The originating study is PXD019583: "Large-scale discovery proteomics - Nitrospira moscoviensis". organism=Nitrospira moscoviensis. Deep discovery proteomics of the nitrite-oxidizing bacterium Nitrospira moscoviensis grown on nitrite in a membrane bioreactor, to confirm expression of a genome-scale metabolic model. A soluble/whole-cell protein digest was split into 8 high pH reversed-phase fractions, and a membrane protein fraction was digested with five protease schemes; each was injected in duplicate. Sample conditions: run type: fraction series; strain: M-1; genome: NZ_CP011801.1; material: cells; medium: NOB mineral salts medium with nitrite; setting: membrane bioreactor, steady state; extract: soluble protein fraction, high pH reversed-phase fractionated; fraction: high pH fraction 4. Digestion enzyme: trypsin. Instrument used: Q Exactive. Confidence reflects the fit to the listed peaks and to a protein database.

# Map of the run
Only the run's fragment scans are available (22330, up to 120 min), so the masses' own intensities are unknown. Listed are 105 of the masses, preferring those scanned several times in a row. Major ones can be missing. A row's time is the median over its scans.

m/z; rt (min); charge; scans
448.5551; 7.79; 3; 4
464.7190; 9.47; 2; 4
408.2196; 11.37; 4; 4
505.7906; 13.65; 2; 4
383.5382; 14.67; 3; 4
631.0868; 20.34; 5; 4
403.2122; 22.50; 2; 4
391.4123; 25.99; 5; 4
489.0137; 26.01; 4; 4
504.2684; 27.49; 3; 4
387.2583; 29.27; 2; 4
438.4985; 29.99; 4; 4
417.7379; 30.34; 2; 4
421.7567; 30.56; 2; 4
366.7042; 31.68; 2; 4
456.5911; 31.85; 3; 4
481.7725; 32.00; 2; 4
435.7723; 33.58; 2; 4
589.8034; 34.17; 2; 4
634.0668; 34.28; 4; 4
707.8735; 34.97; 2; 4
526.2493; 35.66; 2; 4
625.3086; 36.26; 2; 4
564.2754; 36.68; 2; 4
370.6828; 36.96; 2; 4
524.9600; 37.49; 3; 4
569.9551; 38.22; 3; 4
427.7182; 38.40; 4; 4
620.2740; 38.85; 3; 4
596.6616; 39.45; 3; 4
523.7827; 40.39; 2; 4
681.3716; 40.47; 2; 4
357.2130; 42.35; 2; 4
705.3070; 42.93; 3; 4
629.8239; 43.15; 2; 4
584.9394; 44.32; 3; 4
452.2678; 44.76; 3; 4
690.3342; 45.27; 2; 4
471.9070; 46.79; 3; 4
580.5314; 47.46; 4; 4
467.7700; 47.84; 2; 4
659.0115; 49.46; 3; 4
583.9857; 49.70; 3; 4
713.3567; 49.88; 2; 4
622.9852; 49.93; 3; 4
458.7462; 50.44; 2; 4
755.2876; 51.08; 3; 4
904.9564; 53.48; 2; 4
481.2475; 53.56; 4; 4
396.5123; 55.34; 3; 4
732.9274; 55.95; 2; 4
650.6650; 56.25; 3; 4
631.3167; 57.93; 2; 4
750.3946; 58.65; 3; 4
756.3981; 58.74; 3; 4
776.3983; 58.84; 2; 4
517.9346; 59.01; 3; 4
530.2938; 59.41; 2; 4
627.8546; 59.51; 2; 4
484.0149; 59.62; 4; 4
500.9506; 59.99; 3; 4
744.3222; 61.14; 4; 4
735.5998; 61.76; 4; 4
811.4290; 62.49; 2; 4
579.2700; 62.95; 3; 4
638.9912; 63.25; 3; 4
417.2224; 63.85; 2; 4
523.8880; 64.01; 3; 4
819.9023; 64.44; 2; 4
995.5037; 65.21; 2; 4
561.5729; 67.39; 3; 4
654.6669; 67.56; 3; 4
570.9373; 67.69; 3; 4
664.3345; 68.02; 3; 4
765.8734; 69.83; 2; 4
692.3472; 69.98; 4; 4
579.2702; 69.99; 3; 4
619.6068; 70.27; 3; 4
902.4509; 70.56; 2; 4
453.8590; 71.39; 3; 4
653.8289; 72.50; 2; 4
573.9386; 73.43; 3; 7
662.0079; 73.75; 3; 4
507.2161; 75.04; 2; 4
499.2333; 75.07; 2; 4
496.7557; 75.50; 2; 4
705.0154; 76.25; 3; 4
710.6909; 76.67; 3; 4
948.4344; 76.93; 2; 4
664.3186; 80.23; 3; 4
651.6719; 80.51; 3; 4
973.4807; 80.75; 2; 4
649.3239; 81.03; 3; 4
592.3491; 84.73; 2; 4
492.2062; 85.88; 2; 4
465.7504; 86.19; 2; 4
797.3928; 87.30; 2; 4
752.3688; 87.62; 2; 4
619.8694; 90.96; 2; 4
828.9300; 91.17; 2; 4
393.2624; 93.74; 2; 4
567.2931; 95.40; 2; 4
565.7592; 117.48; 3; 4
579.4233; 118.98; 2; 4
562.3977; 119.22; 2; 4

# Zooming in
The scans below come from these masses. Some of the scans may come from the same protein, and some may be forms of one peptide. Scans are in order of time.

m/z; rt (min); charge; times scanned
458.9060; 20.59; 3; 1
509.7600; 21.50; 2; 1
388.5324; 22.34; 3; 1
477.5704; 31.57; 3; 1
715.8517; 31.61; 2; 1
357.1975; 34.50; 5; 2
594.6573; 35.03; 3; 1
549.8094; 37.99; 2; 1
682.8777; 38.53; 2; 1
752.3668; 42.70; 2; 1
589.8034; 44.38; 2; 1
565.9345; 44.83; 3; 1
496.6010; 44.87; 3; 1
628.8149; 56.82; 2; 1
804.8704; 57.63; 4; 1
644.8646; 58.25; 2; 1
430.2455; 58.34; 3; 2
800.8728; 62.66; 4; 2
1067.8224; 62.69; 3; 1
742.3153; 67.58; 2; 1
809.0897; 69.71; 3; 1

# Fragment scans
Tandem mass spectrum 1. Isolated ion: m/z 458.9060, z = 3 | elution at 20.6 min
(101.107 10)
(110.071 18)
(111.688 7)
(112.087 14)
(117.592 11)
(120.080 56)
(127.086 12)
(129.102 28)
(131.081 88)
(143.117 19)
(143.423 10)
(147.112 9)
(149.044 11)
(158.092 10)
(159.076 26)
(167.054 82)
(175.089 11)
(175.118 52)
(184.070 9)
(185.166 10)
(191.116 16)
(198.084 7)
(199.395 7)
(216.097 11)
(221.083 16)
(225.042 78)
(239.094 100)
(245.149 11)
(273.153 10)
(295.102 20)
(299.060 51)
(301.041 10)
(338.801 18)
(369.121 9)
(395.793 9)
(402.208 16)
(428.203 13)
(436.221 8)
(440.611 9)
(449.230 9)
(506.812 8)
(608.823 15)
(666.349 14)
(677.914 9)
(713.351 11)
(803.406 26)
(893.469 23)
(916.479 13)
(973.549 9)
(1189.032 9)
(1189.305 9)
Putative peptide: SAGSGVIHESFKR
Certainty: 90%
Annotated peaks: a2 131.081, imm. F 120.080, y1 175.118, b2 159.076, y6 803.406, imm. H 110.071, y6^2+ 402.208, y11^2+ 608.823, imm. R-17 112.087, y5 666.349, y7 916.479, b3 216.097, y1-17 158.092, imm. K 101.107, b3-18 198.084

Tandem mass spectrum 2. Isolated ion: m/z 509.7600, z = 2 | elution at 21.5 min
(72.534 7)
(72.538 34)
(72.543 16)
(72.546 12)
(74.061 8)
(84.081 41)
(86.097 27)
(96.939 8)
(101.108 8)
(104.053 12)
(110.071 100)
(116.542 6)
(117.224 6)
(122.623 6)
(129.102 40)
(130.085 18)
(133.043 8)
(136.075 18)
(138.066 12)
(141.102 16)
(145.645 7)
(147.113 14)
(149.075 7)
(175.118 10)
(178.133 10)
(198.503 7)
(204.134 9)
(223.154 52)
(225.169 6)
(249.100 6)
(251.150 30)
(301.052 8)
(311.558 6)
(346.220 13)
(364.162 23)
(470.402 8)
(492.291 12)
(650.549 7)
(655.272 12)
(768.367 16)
Putative peptide: HLLGAYC(cam)GK
Certainty: 99%
Annotated peaks: imm. H 110.071, a2 223.154, imm. K-17 84.081, y1-18 129.102, b2 251.150, imm. L/I 86.097, y3 364.162, imm. Y 136.075, y1-17 130.085, y7 768.367, y1 147.113, b3-18 346.220, b5 492.291, y2 204.134, imm. C(cam) 133.043, imm. K 101.108

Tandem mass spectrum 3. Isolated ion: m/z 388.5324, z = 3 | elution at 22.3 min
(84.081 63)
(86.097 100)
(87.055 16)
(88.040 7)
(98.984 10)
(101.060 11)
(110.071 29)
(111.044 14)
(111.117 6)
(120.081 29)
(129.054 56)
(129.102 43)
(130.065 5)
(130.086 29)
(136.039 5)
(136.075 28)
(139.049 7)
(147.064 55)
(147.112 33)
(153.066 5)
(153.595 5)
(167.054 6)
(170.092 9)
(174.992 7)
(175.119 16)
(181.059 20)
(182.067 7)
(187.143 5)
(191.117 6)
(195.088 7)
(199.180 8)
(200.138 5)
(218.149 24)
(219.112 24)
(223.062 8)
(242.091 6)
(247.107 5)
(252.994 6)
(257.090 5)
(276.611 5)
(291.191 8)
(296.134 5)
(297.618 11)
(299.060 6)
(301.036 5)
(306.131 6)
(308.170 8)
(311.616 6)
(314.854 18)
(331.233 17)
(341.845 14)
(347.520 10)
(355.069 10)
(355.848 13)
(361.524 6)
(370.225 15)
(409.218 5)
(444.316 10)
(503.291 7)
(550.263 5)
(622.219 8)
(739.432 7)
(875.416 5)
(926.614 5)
Putative peptide: NM(ox)YTGHILAK
Certainty: 99%
Annotated peaks: imm. L/I 86.097, imm. K-17 84.081, y1-18 129.102, y1 147.112, imm. H 110.071, y1-17 130.086, imm. Y 136.075, y2 218.149, y3 331.233, a1 87.055, y7^2+ 370.225, y4 444.316, GHI internal 308.170, y5^2+ 291.191, TGHI internal 409.218, y2-18 200.138, TGH internal 296.134

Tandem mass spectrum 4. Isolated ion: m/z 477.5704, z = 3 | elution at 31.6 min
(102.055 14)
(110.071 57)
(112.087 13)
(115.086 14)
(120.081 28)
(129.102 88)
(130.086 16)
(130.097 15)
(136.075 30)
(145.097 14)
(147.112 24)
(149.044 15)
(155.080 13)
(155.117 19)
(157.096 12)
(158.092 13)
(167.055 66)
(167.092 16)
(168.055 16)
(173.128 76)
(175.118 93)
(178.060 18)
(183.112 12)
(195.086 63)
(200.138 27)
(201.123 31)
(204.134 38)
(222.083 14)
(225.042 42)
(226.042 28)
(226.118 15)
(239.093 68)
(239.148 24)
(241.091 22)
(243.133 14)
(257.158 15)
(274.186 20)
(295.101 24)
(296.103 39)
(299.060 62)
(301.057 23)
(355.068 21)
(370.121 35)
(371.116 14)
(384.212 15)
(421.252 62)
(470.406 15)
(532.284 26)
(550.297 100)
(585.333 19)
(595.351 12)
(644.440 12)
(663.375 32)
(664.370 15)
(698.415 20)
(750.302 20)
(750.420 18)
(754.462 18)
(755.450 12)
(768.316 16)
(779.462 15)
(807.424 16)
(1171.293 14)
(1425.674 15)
Putative peptide: GHPSSSAGSLEFVR
Certainty: 99%
Annotated peaks: y4 550.297, y1 175.118, b2 195.086, y3 421.252, imm. H 110.071, y5 663.375, imm. F 120.081, y4-18 532.284, y2 274.186, b9-18 750.302, y6 750.420, y7 807.424, b9 768.316, a2 167.092, y2-17 257.158, imm. E 102.055, y1-17 158.092, imm. R-17 112.087

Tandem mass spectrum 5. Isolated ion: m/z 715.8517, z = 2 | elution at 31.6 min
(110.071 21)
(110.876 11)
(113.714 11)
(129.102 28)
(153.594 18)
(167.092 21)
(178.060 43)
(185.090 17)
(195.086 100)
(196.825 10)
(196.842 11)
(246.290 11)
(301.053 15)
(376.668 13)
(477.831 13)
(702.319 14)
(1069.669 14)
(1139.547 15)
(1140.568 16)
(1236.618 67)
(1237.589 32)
Putative peptide: GHPSSSAGSLEFVR
Certainty: 60%
Annotated peaks: b2 195.086, y12 1236.618, imm. H 110.071, a2 167.092, PS internal 185.090, y11 1139.547

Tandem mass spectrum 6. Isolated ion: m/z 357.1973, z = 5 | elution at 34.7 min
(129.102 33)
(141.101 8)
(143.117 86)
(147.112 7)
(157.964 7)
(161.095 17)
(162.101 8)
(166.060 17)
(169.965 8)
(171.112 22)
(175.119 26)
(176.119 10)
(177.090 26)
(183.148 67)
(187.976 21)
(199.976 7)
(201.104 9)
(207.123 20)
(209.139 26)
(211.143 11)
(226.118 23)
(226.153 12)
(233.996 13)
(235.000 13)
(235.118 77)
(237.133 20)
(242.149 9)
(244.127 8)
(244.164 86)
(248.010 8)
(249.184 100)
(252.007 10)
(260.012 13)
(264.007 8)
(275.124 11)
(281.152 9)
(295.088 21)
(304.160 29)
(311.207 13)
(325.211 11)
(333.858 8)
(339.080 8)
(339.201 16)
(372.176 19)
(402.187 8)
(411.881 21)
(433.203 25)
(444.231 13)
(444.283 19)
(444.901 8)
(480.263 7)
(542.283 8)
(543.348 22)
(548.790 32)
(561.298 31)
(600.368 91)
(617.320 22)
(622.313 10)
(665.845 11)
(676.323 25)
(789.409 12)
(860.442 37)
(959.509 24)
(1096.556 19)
Putative peptide: AGIPLPHHVALDKEER
Certainty: 99%
Annotated peaks: y7 860.442, y9^2+ 548.790, y4 561.298, y2 304.160, y1 175.119, y3 433.203, y5 676.323, y8 959.509, y10^2+ 617.320, y10^3+ 411.881, PHH internal 372.176, b4 339.201, y11^3+ 444.231, a4 311.207, y6 789.409, y11^2+ 665.845, b3 242.149, y4^2+ 281.152, PHHVA internal 542.283, y8^2+ 480.263

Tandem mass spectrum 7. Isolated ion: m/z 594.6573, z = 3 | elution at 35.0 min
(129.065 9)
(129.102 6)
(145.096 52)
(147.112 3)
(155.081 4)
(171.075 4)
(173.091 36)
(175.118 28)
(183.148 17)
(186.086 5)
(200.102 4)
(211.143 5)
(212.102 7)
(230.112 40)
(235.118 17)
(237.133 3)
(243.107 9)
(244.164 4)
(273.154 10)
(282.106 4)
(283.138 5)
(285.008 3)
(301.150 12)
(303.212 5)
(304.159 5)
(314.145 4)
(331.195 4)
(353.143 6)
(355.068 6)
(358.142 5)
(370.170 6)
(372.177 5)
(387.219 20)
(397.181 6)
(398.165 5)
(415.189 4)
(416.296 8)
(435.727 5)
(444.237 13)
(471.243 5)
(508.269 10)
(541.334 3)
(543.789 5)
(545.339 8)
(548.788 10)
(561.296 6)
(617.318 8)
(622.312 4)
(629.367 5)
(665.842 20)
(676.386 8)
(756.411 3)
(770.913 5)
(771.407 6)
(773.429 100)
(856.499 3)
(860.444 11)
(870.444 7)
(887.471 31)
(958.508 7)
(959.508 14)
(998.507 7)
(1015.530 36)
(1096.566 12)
The same neutral mass as scan 6, in a different charge state and at about the same time. Recurring here: scan 6's y1, y2, y4, y7, y8, y9^2+, y10^2+ and y11^2+.
Putative peptide: AGIPLPHHVALDKEER
Certainty: 99%
Annotated peaks: y1 175.118, y11^2+ 665.842, y8 959.508, y9 1096.566, y7 860.444, y9^2+ 548.788, b2 129.065, y10^2+ 617.318, y4 561.296, y2 304.159, y13^2+ 770.913, y3-18 415.189

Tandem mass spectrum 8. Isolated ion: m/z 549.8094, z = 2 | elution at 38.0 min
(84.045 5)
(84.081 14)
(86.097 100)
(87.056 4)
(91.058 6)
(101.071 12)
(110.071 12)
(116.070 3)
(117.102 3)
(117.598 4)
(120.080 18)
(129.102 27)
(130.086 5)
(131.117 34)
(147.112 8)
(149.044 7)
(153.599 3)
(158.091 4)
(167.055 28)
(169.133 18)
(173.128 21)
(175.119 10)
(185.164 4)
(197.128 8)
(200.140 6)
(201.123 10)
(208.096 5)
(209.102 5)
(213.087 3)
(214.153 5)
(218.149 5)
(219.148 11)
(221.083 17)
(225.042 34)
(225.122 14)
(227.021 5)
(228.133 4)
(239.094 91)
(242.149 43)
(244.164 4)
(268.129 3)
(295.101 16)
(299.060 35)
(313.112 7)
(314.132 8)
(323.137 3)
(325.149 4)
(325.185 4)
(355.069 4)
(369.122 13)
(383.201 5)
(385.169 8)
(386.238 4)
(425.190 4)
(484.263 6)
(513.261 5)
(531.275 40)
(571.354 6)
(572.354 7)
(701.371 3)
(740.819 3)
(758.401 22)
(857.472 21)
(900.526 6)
Putative peptide: LQVGGLPSEAK
Certainty: 99%
Annotated peaks: imm. L/I 86.097, b2 242.149, y5 531.275, y1-18 129.102, y8 758.401, y9 857.472, b2-17 225.122, imm. K-17 84.081, imm. Q 101.071, y2-17 201.123, PSE internal 314.132, y1 147.112, PSEA internal 385.169, y10-18^2+ 484.263, y2-18 200.140, imm. E-18 84.045, y2 218.149, y1-17 130.086, y5-18 513.261, a2 214.153, GGL internal 228.133, GGLP internal 325.185

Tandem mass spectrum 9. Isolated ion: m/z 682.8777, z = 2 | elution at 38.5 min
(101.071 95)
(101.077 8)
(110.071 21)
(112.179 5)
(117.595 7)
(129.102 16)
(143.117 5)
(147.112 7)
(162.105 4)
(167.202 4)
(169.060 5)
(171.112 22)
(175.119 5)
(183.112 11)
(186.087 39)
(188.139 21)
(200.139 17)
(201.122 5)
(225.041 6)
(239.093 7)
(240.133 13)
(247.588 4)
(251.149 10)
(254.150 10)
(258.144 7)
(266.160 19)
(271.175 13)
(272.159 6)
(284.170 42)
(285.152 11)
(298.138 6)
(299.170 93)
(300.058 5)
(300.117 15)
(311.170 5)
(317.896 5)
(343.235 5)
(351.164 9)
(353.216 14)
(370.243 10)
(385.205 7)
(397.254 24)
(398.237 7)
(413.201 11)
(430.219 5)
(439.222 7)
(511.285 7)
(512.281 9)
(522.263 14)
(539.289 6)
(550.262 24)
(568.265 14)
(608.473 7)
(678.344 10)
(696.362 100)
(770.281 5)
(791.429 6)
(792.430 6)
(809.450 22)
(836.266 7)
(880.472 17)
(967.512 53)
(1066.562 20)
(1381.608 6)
Putative peptide: IGQVSALPSDLHK
Certainty: 99%
Annotated peaks: y6 696.362, imm. Q 101.071, b3 299.170, y9 967.512, y2 284.170, GQ internal 186.087, y3 397.254, PSDLH internal 550.262, y7 809.450, b2 171.112, imm. H 110.071, y2-18 266.160, y1-18 129.102, PSD internal 300.117, a3 271.175, VSA-18 internal 240.133, GQV internal 285.152, LPSD internal 413.201, LH internal 251.149, SAL-18 internal 254.150, a4 370.243, y4 512.281, y1 147.112, VSA internal 258.144, b4 398.237, y7-18 791.429, SAL internal 272.159, a2 143.117

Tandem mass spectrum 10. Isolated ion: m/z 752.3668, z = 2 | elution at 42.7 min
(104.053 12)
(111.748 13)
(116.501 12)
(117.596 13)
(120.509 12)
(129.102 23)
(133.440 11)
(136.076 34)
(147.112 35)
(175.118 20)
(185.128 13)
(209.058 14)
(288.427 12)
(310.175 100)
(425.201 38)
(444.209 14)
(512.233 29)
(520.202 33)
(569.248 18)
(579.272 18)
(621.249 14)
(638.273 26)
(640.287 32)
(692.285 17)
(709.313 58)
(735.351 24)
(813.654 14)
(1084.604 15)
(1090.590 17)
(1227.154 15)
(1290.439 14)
Putative peptide: none found

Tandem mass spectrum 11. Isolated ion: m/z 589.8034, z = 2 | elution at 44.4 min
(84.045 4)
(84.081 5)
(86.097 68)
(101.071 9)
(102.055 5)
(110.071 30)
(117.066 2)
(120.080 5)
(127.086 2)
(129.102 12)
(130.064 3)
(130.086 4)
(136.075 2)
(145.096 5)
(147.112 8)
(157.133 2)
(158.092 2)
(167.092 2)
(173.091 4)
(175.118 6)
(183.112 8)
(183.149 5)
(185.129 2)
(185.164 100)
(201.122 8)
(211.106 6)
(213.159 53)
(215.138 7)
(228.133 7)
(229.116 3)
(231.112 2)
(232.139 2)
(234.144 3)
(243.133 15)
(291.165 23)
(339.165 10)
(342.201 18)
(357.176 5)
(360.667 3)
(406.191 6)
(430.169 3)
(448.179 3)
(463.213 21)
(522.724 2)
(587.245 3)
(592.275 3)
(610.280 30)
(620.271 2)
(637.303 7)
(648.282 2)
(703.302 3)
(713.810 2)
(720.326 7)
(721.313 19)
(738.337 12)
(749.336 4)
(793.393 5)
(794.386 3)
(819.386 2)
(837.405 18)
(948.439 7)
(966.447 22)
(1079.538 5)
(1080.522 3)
Putative peptide: VLEVQFGDGSK
Certainty: 99%
Annotated peaks: a2 185.164, imm. L/I 86.097, b2 213.159, y6 610.280, y3 291.165, y9 966.447, y5 463.213, y7-17 721.313, y8 837.405, b3 342.201, LE internal 243.133, y7 738.337, y1-18 129.102, EVQ-18 internal 339.165, imm. Q 101.071, EV-28 internal 201.122, y1 147.112, VQ internal 228.133, LE-28 internal 215.138, y9-18 948.439, y7-18 720.326, y4 406.191, EV-18 internal 211.106, imm. F 120.080, imm. K-17 84.081, imm. E 102.055, EVQ internal 357.176, y10 1079.538, imm. E-18 84.045, y1-17 130.086, y2 234.144, y6-18 592.275, EV internal 229.116, y7-18^2+ 360.667, QFGD internal 448.179

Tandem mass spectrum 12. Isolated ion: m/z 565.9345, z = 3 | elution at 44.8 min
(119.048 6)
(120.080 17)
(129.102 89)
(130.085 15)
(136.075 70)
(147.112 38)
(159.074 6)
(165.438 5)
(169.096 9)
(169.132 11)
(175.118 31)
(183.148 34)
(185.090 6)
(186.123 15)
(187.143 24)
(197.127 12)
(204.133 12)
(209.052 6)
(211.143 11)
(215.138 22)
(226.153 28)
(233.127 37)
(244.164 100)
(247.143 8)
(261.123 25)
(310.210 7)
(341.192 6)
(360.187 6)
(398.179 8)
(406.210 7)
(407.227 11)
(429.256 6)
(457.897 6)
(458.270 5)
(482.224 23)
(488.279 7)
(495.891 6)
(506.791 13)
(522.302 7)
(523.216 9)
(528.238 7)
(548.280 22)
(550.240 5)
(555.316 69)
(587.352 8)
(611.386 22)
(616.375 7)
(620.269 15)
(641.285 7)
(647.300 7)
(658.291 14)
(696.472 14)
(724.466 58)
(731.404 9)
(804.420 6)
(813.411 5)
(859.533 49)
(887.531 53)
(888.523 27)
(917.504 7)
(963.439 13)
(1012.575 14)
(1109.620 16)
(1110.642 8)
Putative peptide: LPPYFDPAHHDAMGK
Certainty: 99%
Annotated peaks: y1-18 129.102, imm. Y 136.075, y1 147.112, a2 183.148, y5^2+ 261.123, y9^2+ 482.224, imm. F 120.080, y1-17 130.085, y2-18 186.123, PPYFD internal 620.269, y6 658.291, y9 963.439, y2 204.133, b2 211.143, PYFD internal 523.216, y7^2+ 398.179, y4 406.210, y14^3+ 528.238, y13^3+ 495.891
Probably mixed in: KVYPVPPAIDKEIAR [z=3] - y1 175.118, y4 488.279, b5 587.352, y5 616.375, y6 731.404, y9 1012.575, y10 1109.620

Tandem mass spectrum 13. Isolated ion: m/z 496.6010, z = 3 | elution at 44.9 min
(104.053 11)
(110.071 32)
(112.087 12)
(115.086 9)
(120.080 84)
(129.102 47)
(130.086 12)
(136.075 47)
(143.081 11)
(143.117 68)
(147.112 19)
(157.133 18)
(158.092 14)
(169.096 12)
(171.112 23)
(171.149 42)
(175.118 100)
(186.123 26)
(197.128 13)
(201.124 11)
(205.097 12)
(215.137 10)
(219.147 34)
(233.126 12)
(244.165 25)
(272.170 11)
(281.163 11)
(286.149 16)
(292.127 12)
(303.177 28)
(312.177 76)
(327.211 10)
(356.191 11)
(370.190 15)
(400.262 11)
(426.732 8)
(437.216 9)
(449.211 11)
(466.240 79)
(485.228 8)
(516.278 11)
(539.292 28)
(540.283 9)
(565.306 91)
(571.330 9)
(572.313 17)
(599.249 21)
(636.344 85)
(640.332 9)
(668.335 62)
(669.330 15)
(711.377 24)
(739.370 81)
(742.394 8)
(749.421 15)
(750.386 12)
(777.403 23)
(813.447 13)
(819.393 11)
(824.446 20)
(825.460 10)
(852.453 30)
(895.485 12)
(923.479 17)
Putative peptide: LGRPDEALAVYQR
Certainty: 99%
Annotated peaks: y1 175.118, y4 565.306, y5 636.344, b7 739.370, y3 466.240, a2 143.117, b6 668.335, imm. Y 136.075, b8 852.453, b5 539.292, y2 303.177, a7 711.377, b2 171.112, y2-17 286.149, b7^2+ 370.190, y6 749.421, y1-17 158.092, imm. R-17 112.087, YQ internal 292.127, y3-17 449.211, b3 327.211, b8^2+ 426.732

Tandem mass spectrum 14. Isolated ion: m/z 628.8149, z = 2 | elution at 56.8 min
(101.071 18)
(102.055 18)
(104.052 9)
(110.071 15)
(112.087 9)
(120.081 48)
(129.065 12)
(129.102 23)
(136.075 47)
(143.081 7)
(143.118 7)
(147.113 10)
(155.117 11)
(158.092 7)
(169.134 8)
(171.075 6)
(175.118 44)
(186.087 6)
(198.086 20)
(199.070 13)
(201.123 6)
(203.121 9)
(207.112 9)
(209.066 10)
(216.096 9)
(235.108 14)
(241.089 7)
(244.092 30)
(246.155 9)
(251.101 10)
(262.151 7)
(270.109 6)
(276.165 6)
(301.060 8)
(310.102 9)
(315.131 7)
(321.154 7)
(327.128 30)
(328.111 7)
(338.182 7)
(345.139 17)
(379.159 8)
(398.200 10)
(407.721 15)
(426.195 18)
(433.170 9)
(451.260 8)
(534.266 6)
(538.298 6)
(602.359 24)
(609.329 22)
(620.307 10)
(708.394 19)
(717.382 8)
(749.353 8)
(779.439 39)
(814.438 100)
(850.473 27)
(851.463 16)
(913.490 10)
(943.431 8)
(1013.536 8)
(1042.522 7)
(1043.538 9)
Putative peptide: AGDYAAVASLYR
Certainty: 99%
Annotated peaks: imm. Y 136.075, y1 175.118, y7 779.439, b3 244.092, y8 850.473, y5 609.329, y6 708.394, a2 101.071, b2 129.065, p-17^2+ 620.307, a3 216.096, imm. R-17 112.087, y3 451.260, y9 1013.536, y1-17 158.092, y2 338.182, y2-17 321.154, y4 538.298

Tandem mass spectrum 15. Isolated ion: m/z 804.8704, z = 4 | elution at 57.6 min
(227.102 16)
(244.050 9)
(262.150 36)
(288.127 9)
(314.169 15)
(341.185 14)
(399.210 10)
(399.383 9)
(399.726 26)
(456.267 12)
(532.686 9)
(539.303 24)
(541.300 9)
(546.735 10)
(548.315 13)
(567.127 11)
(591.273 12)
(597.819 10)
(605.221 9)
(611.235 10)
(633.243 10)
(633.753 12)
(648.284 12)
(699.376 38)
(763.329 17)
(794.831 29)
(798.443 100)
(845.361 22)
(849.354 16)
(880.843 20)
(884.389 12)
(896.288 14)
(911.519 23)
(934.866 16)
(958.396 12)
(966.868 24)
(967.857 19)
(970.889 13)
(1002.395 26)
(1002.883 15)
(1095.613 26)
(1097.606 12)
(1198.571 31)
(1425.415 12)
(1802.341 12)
Putative peptide: RVDAVTGVITTVAGN(deam)GDSGYEDKNM(ox)GGC(cam)GAAR with an M+1 precursor
Certainty: 90%
Annotated peaks: b8 798.443, b7 699.376, b5-18^2+ 262.150, y15^2+ 794.831, b8^2+ 399.726, b11-18 1095.613, y20^2+ 1002.395, y19^2+ 966.868, b9 911.519, y9-64 845.361, y17^2+ 880.843, y19-64^2+ 934.866, b7-18^2+ 341.185, b11-18^2+ 548.315, b9^2+ 456.267, y6 591.273, y7 648.284, b5 541.300

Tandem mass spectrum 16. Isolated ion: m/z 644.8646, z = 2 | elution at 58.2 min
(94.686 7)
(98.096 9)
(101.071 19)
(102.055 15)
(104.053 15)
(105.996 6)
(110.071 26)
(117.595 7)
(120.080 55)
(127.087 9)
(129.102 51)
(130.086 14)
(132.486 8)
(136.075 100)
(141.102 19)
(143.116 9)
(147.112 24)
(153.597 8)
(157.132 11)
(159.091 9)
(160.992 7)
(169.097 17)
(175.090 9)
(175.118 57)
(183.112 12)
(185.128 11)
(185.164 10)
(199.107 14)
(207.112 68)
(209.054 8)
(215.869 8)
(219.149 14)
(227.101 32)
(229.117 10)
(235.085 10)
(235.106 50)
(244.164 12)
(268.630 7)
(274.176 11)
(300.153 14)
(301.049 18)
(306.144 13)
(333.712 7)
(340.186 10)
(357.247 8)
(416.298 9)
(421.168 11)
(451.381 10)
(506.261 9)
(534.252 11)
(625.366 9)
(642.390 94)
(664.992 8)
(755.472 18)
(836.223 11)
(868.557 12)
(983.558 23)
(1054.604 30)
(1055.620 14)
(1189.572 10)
Putative peptide: AYADLIPELKR
Certainty: 99%
Annotated peaks: imm. Y 136.075, y5 642.390, a2 207.112, y1 175.118, b2 235.106, y6 755.472, imm. E 102.055, ADL internal 300.153, b3 306.144, y7 868.557, b4 421.168, b5 534.252, IPE internal 340.186, y3 416.298, y5-17 625.366, a5 506.261

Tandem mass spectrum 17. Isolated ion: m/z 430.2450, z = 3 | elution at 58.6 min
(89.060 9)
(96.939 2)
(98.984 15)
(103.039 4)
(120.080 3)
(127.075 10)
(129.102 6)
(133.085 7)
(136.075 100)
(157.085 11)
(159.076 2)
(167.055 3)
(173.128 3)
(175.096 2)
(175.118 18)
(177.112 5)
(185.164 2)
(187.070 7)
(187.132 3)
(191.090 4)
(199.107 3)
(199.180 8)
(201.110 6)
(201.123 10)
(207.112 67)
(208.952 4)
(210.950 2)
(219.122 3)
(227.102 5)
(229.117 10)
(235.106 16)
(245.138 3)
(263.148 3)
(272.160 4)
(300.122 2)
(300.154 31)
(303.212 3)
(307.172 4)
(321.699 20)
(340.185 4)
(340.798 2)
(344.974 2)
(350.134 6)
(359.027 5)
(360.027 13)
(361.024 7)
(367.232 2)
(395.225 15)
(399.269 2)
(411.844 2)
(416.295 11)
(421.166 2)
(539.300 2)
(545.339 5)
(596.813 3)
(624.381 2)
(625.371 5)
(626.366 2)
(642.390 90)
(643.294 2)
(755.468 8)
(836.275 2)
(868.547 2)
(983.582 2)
Same neutral mass as scan 16, at another charge and at about the same time. Shared peaks include scan 16's b2, b4, y1, y3, y5 and y6.
Putative peptide: AYADLIPELKR
Certainty: 99%
Annotated peaks: imm. Y 136.075, y5 642.390, a2 207.112, ADL internal 300.154, y5^2+ 321.699, y1 175.118, b2 235.106, y3 416.295, DL internal 229.117, DL-28 internal 201.123, y6 755.468, AD internal 187.070, YAD internal 350.134, y4 545.339, PE internal 227.102, IPE internal 340.185, PE-28 internal 199.107, y2 303.212, y5-18 624.381, b4 421.166, y3-17 399.269, AD-28 internal 159.076, y8 983.582

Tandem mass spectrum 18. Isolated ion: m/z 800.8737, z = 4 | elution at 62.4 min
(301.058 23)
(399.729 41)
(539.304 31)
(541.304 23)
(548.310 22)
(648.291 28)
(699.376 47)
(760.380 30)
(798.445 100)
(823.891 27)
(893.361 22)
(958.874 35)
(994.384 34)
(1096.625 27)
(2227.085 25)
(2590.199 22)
Putative peptide: RVDAVTGVITTVAGN(deam)GDSGYEDKNMGGC(cam)GAAR with an M+1 precursor
Certainty: 60%
Annotated peaks: b8 798.445, b7 699.376, b8^2+ 399.729, y19^2+ 958.874, y20^2+ 994.384, y7 648.291, b5 541.304, b11-18^2+ 548.310, y9 893.361

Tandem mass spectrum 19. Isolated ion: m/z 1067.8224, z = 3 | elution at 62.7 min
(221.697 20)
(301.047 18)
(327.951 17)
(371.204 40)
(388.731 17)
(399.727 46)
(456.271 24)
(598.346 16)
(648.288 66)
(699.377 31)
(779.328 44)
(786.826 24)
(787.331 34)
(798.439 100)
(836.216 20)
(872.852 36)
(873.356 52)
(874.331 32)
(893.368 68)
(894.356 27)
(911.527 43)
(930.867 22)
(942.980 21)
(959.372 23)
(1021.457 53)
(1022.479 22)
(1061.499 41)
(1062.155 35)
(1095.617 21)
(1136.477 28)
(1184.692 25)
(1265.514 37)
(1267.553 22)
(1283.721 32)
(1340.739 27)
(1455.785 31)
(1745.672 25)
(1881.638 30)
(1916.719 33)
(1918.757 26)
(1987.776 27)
Putative peptide: RVDAVTGVITTVAGN(deam)GDSGYEDKNMGGC(cam)GAAR with an M+2 precursor
Certainty: 90%
Annotated peaks: b8 798.439, y9 893.368, y7 648.288, y10 1021.457, y17^2+ isotope 873.356, b8^2+ 399.727, y8 779.328, b9 911.527, p-17^3+ 1061.499, b3 371.204, y12 1265.514, y17^2+ 872.852, y15^2+ isotope 787.331, y19 1916.719, b13 1283.721, b7 699.377, b15 1455.785, y11 1136.477, b14 1340.739, y20 1987.776, y15^2+ 786.826, b9^2+ 456.271, b11-18 1095.617, b12-17^2+ 598.346

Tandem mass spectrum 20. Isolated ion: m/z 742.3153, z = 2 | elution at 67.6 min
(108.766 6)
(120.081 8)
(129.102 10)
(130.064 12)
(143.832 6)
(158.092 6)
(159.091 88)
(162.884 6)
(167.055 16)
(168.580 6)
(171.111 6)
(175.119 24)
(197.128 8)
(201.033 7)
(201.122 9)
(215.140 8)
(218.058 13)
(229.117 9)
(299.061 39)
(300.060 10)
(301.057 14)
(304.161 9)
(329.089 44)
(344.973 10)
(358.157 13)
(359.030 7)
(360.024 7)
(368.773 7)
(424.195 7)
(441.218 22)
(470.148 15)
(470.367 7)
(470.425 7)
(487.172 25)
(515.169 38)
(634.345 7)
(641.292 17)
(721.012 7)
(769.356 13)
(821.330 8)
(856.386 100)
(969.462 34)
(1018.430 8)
Putative peptide: C(pyrocam)GQWLSQAEHER
Certainty: 75%
Annotated peaks: y7 856.386, imm. W 159.091, b3 329.089, b4 515.169, y8 969.462, a4 487.172, y1 175.119, y3 441.218, y5 641.292, y6 769.356, LS internal 201.122, y2 304.161, b2 201.033, y3-17 424.195, y1-17 158.092

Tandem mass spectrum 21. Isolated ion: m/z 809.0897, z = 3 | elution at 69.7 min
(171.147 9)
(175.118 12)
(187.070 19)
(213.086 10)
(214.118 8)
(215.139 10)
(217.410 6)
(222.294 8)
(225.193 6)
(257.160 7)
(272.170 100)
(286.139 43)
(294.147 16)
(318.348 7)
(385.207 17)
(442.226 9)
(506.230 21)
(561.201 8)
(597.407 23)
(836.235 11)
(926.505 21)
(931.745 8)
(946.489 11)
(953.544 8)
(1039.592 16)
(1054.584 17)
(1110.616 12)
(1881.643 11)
Putative peptide: GEVVIGVGAPDEALTAAQLKPDM(ox)K
Certainty: 90%
Annotated peaks: b3 286.139, y4 506.230, b2 187.070, y10-64 1054.584, b4 385.207, y2 294.147, y8 946.489, y4-64 442.226, y9-64 953.544, GVG internal 214.118

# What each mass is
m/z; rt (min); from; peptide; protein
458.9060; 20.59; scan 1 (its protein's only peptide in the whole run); SAGSGVIHESFKR; Bacteriophage T5 Orf172 DNA-binding domain-containing protein (A0A0K2GCR8) (rests on one peptide)
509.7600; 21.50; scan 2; HLLGAYC(cam)GK; Putative 4'-phosphopantetheinyl transferase HetI (A0A0K2GD50)
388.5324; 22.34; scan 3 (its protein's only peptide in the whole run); NM(ox)YTGHILAK; Putative SAM-dependent methyltransferase (A0A0K2GGA7) (rests on one peptide)
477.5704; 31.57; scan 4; GHPSSSAGSLEFVR; Putative 4'-phosphopantetheinyl transferase HetI (A0A0K2GD50)
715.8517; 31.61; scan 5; GHPSSSAGSLEFVR (uncertain); Putative 4'-phosphopantetheinyl transferase HetI (A0A0K2GD50), if the peptide is right
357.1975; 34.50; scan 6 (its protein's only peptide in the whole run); AGIPLPHHVALDKEER; Teneurin NHL domain-containing protein (A0A0K2GGC8) (rests on one peptide)
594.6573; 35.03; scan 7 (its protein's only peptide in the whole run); AGIPLPHHVALDKEER; Teneurin NHL domain-containing protein (A0A0K2GGC8) (rests on one peptide)
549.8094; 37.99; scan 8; LQVGGLPSEAK; atpC
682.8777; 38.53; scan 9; IGQVSALPSDLHK; KOW domain-containing protein (A0A0K2GFR2)
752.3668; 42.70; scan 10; unknown; -
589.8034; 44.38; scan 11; VLEVQFGDGSK; KOW domain-containing protein (A0A0K2GFR2)
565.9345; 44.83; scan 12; LPPYFDPAHHDAMGK; pyrD
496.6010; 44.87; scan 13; LGRPDEALAVYQR; HEAT repeat domain-containing protein (A0A0K2GAI1)
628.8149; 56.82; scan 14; AGDYAAVASLYR; HEAT repeat domain-containing protein (A0A0K2GAI1)
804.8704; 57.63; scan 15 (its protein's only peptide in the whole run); RVDAVTGVITTVAGN(deam)GDSGYEDKNM(ox)GGC(cam)GAAR with an M+1 precursor; Teneurin NHL domain-containing protein (A0A0K2GGC8) (rests on one peptide)
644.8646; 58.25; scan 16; AYADLIPELKR; pyrD
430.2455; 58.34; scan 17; AYADLIPELKR; pyrD
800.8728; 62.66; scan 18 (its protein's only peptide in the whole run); RVDAVTGVITTVAGN(deam)GDSGYEDKNMGGC(cam)GAAR with an M+1 precursor (uncertain); Teneurin NHL domain-containing protein (A0A0K2GGC8), if the peptide is right (rests on one peptide)
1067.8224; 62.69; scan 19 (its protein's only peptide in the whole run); RVDAVTGVITTVAGN(deam)GDSGYEDKNMGGC(cam)GAAR with an M+2 precursor; Teneurin NHL domain-containing protein (A0A0K2GGC8) (rests on one peptide)
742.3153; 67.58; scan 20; C(pyrocam)GQWLSQAEHER (uncertain); Putative 4'-phosphopantetheinyl transferase HetI (A0A0K2GD50), if the peptide is right
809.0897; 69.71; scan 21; GEVVIGVGAPDEALTAAQLKPDM(ox)K; KOW domain-containing protein (A0A0K2GFR2)

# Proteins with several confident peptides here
- Scans 2 and 4: 2 peptides of Putative 4'-phosphopantetheinyl transferase HetI (NITMOv2_2460, A0A0K2GD50). These scans cover residues 2-15 and 85-93 of its 262 residues. Scans 5 and 20 may belong here too.
- Scans 6, 7, 15 and 19: 2 peptides of Teneurin NHL domain-containing protein (NITMOv2_3618, A0A0K2GGC8). These scans cover residues 33-48 and 333-364 of its 417 residues. Scan 18 may belong here too.
- Scans 9, 11 and 21: 3 peptides of KOW domain-containing protein (NITMOv2_3301, A0A0K2GFR2). These scans cover residues 167-190, 330-342 and 351-361 of its 375 residues.
- Scans 12, 16 and 17: 2 peptides of Dihydroorotate dehydrogenase (pyrD, A0A0K2G972). These scans cover residues 80-90 and 163-177 of its 309 residues.
- Scans 13 and 14: 2 peptides of HEAT repeat domain-containing protein (NITMOv2_1181, A0A0K2GAI1). These scans cover residues 42-53 and 76-88 of its 453 residues.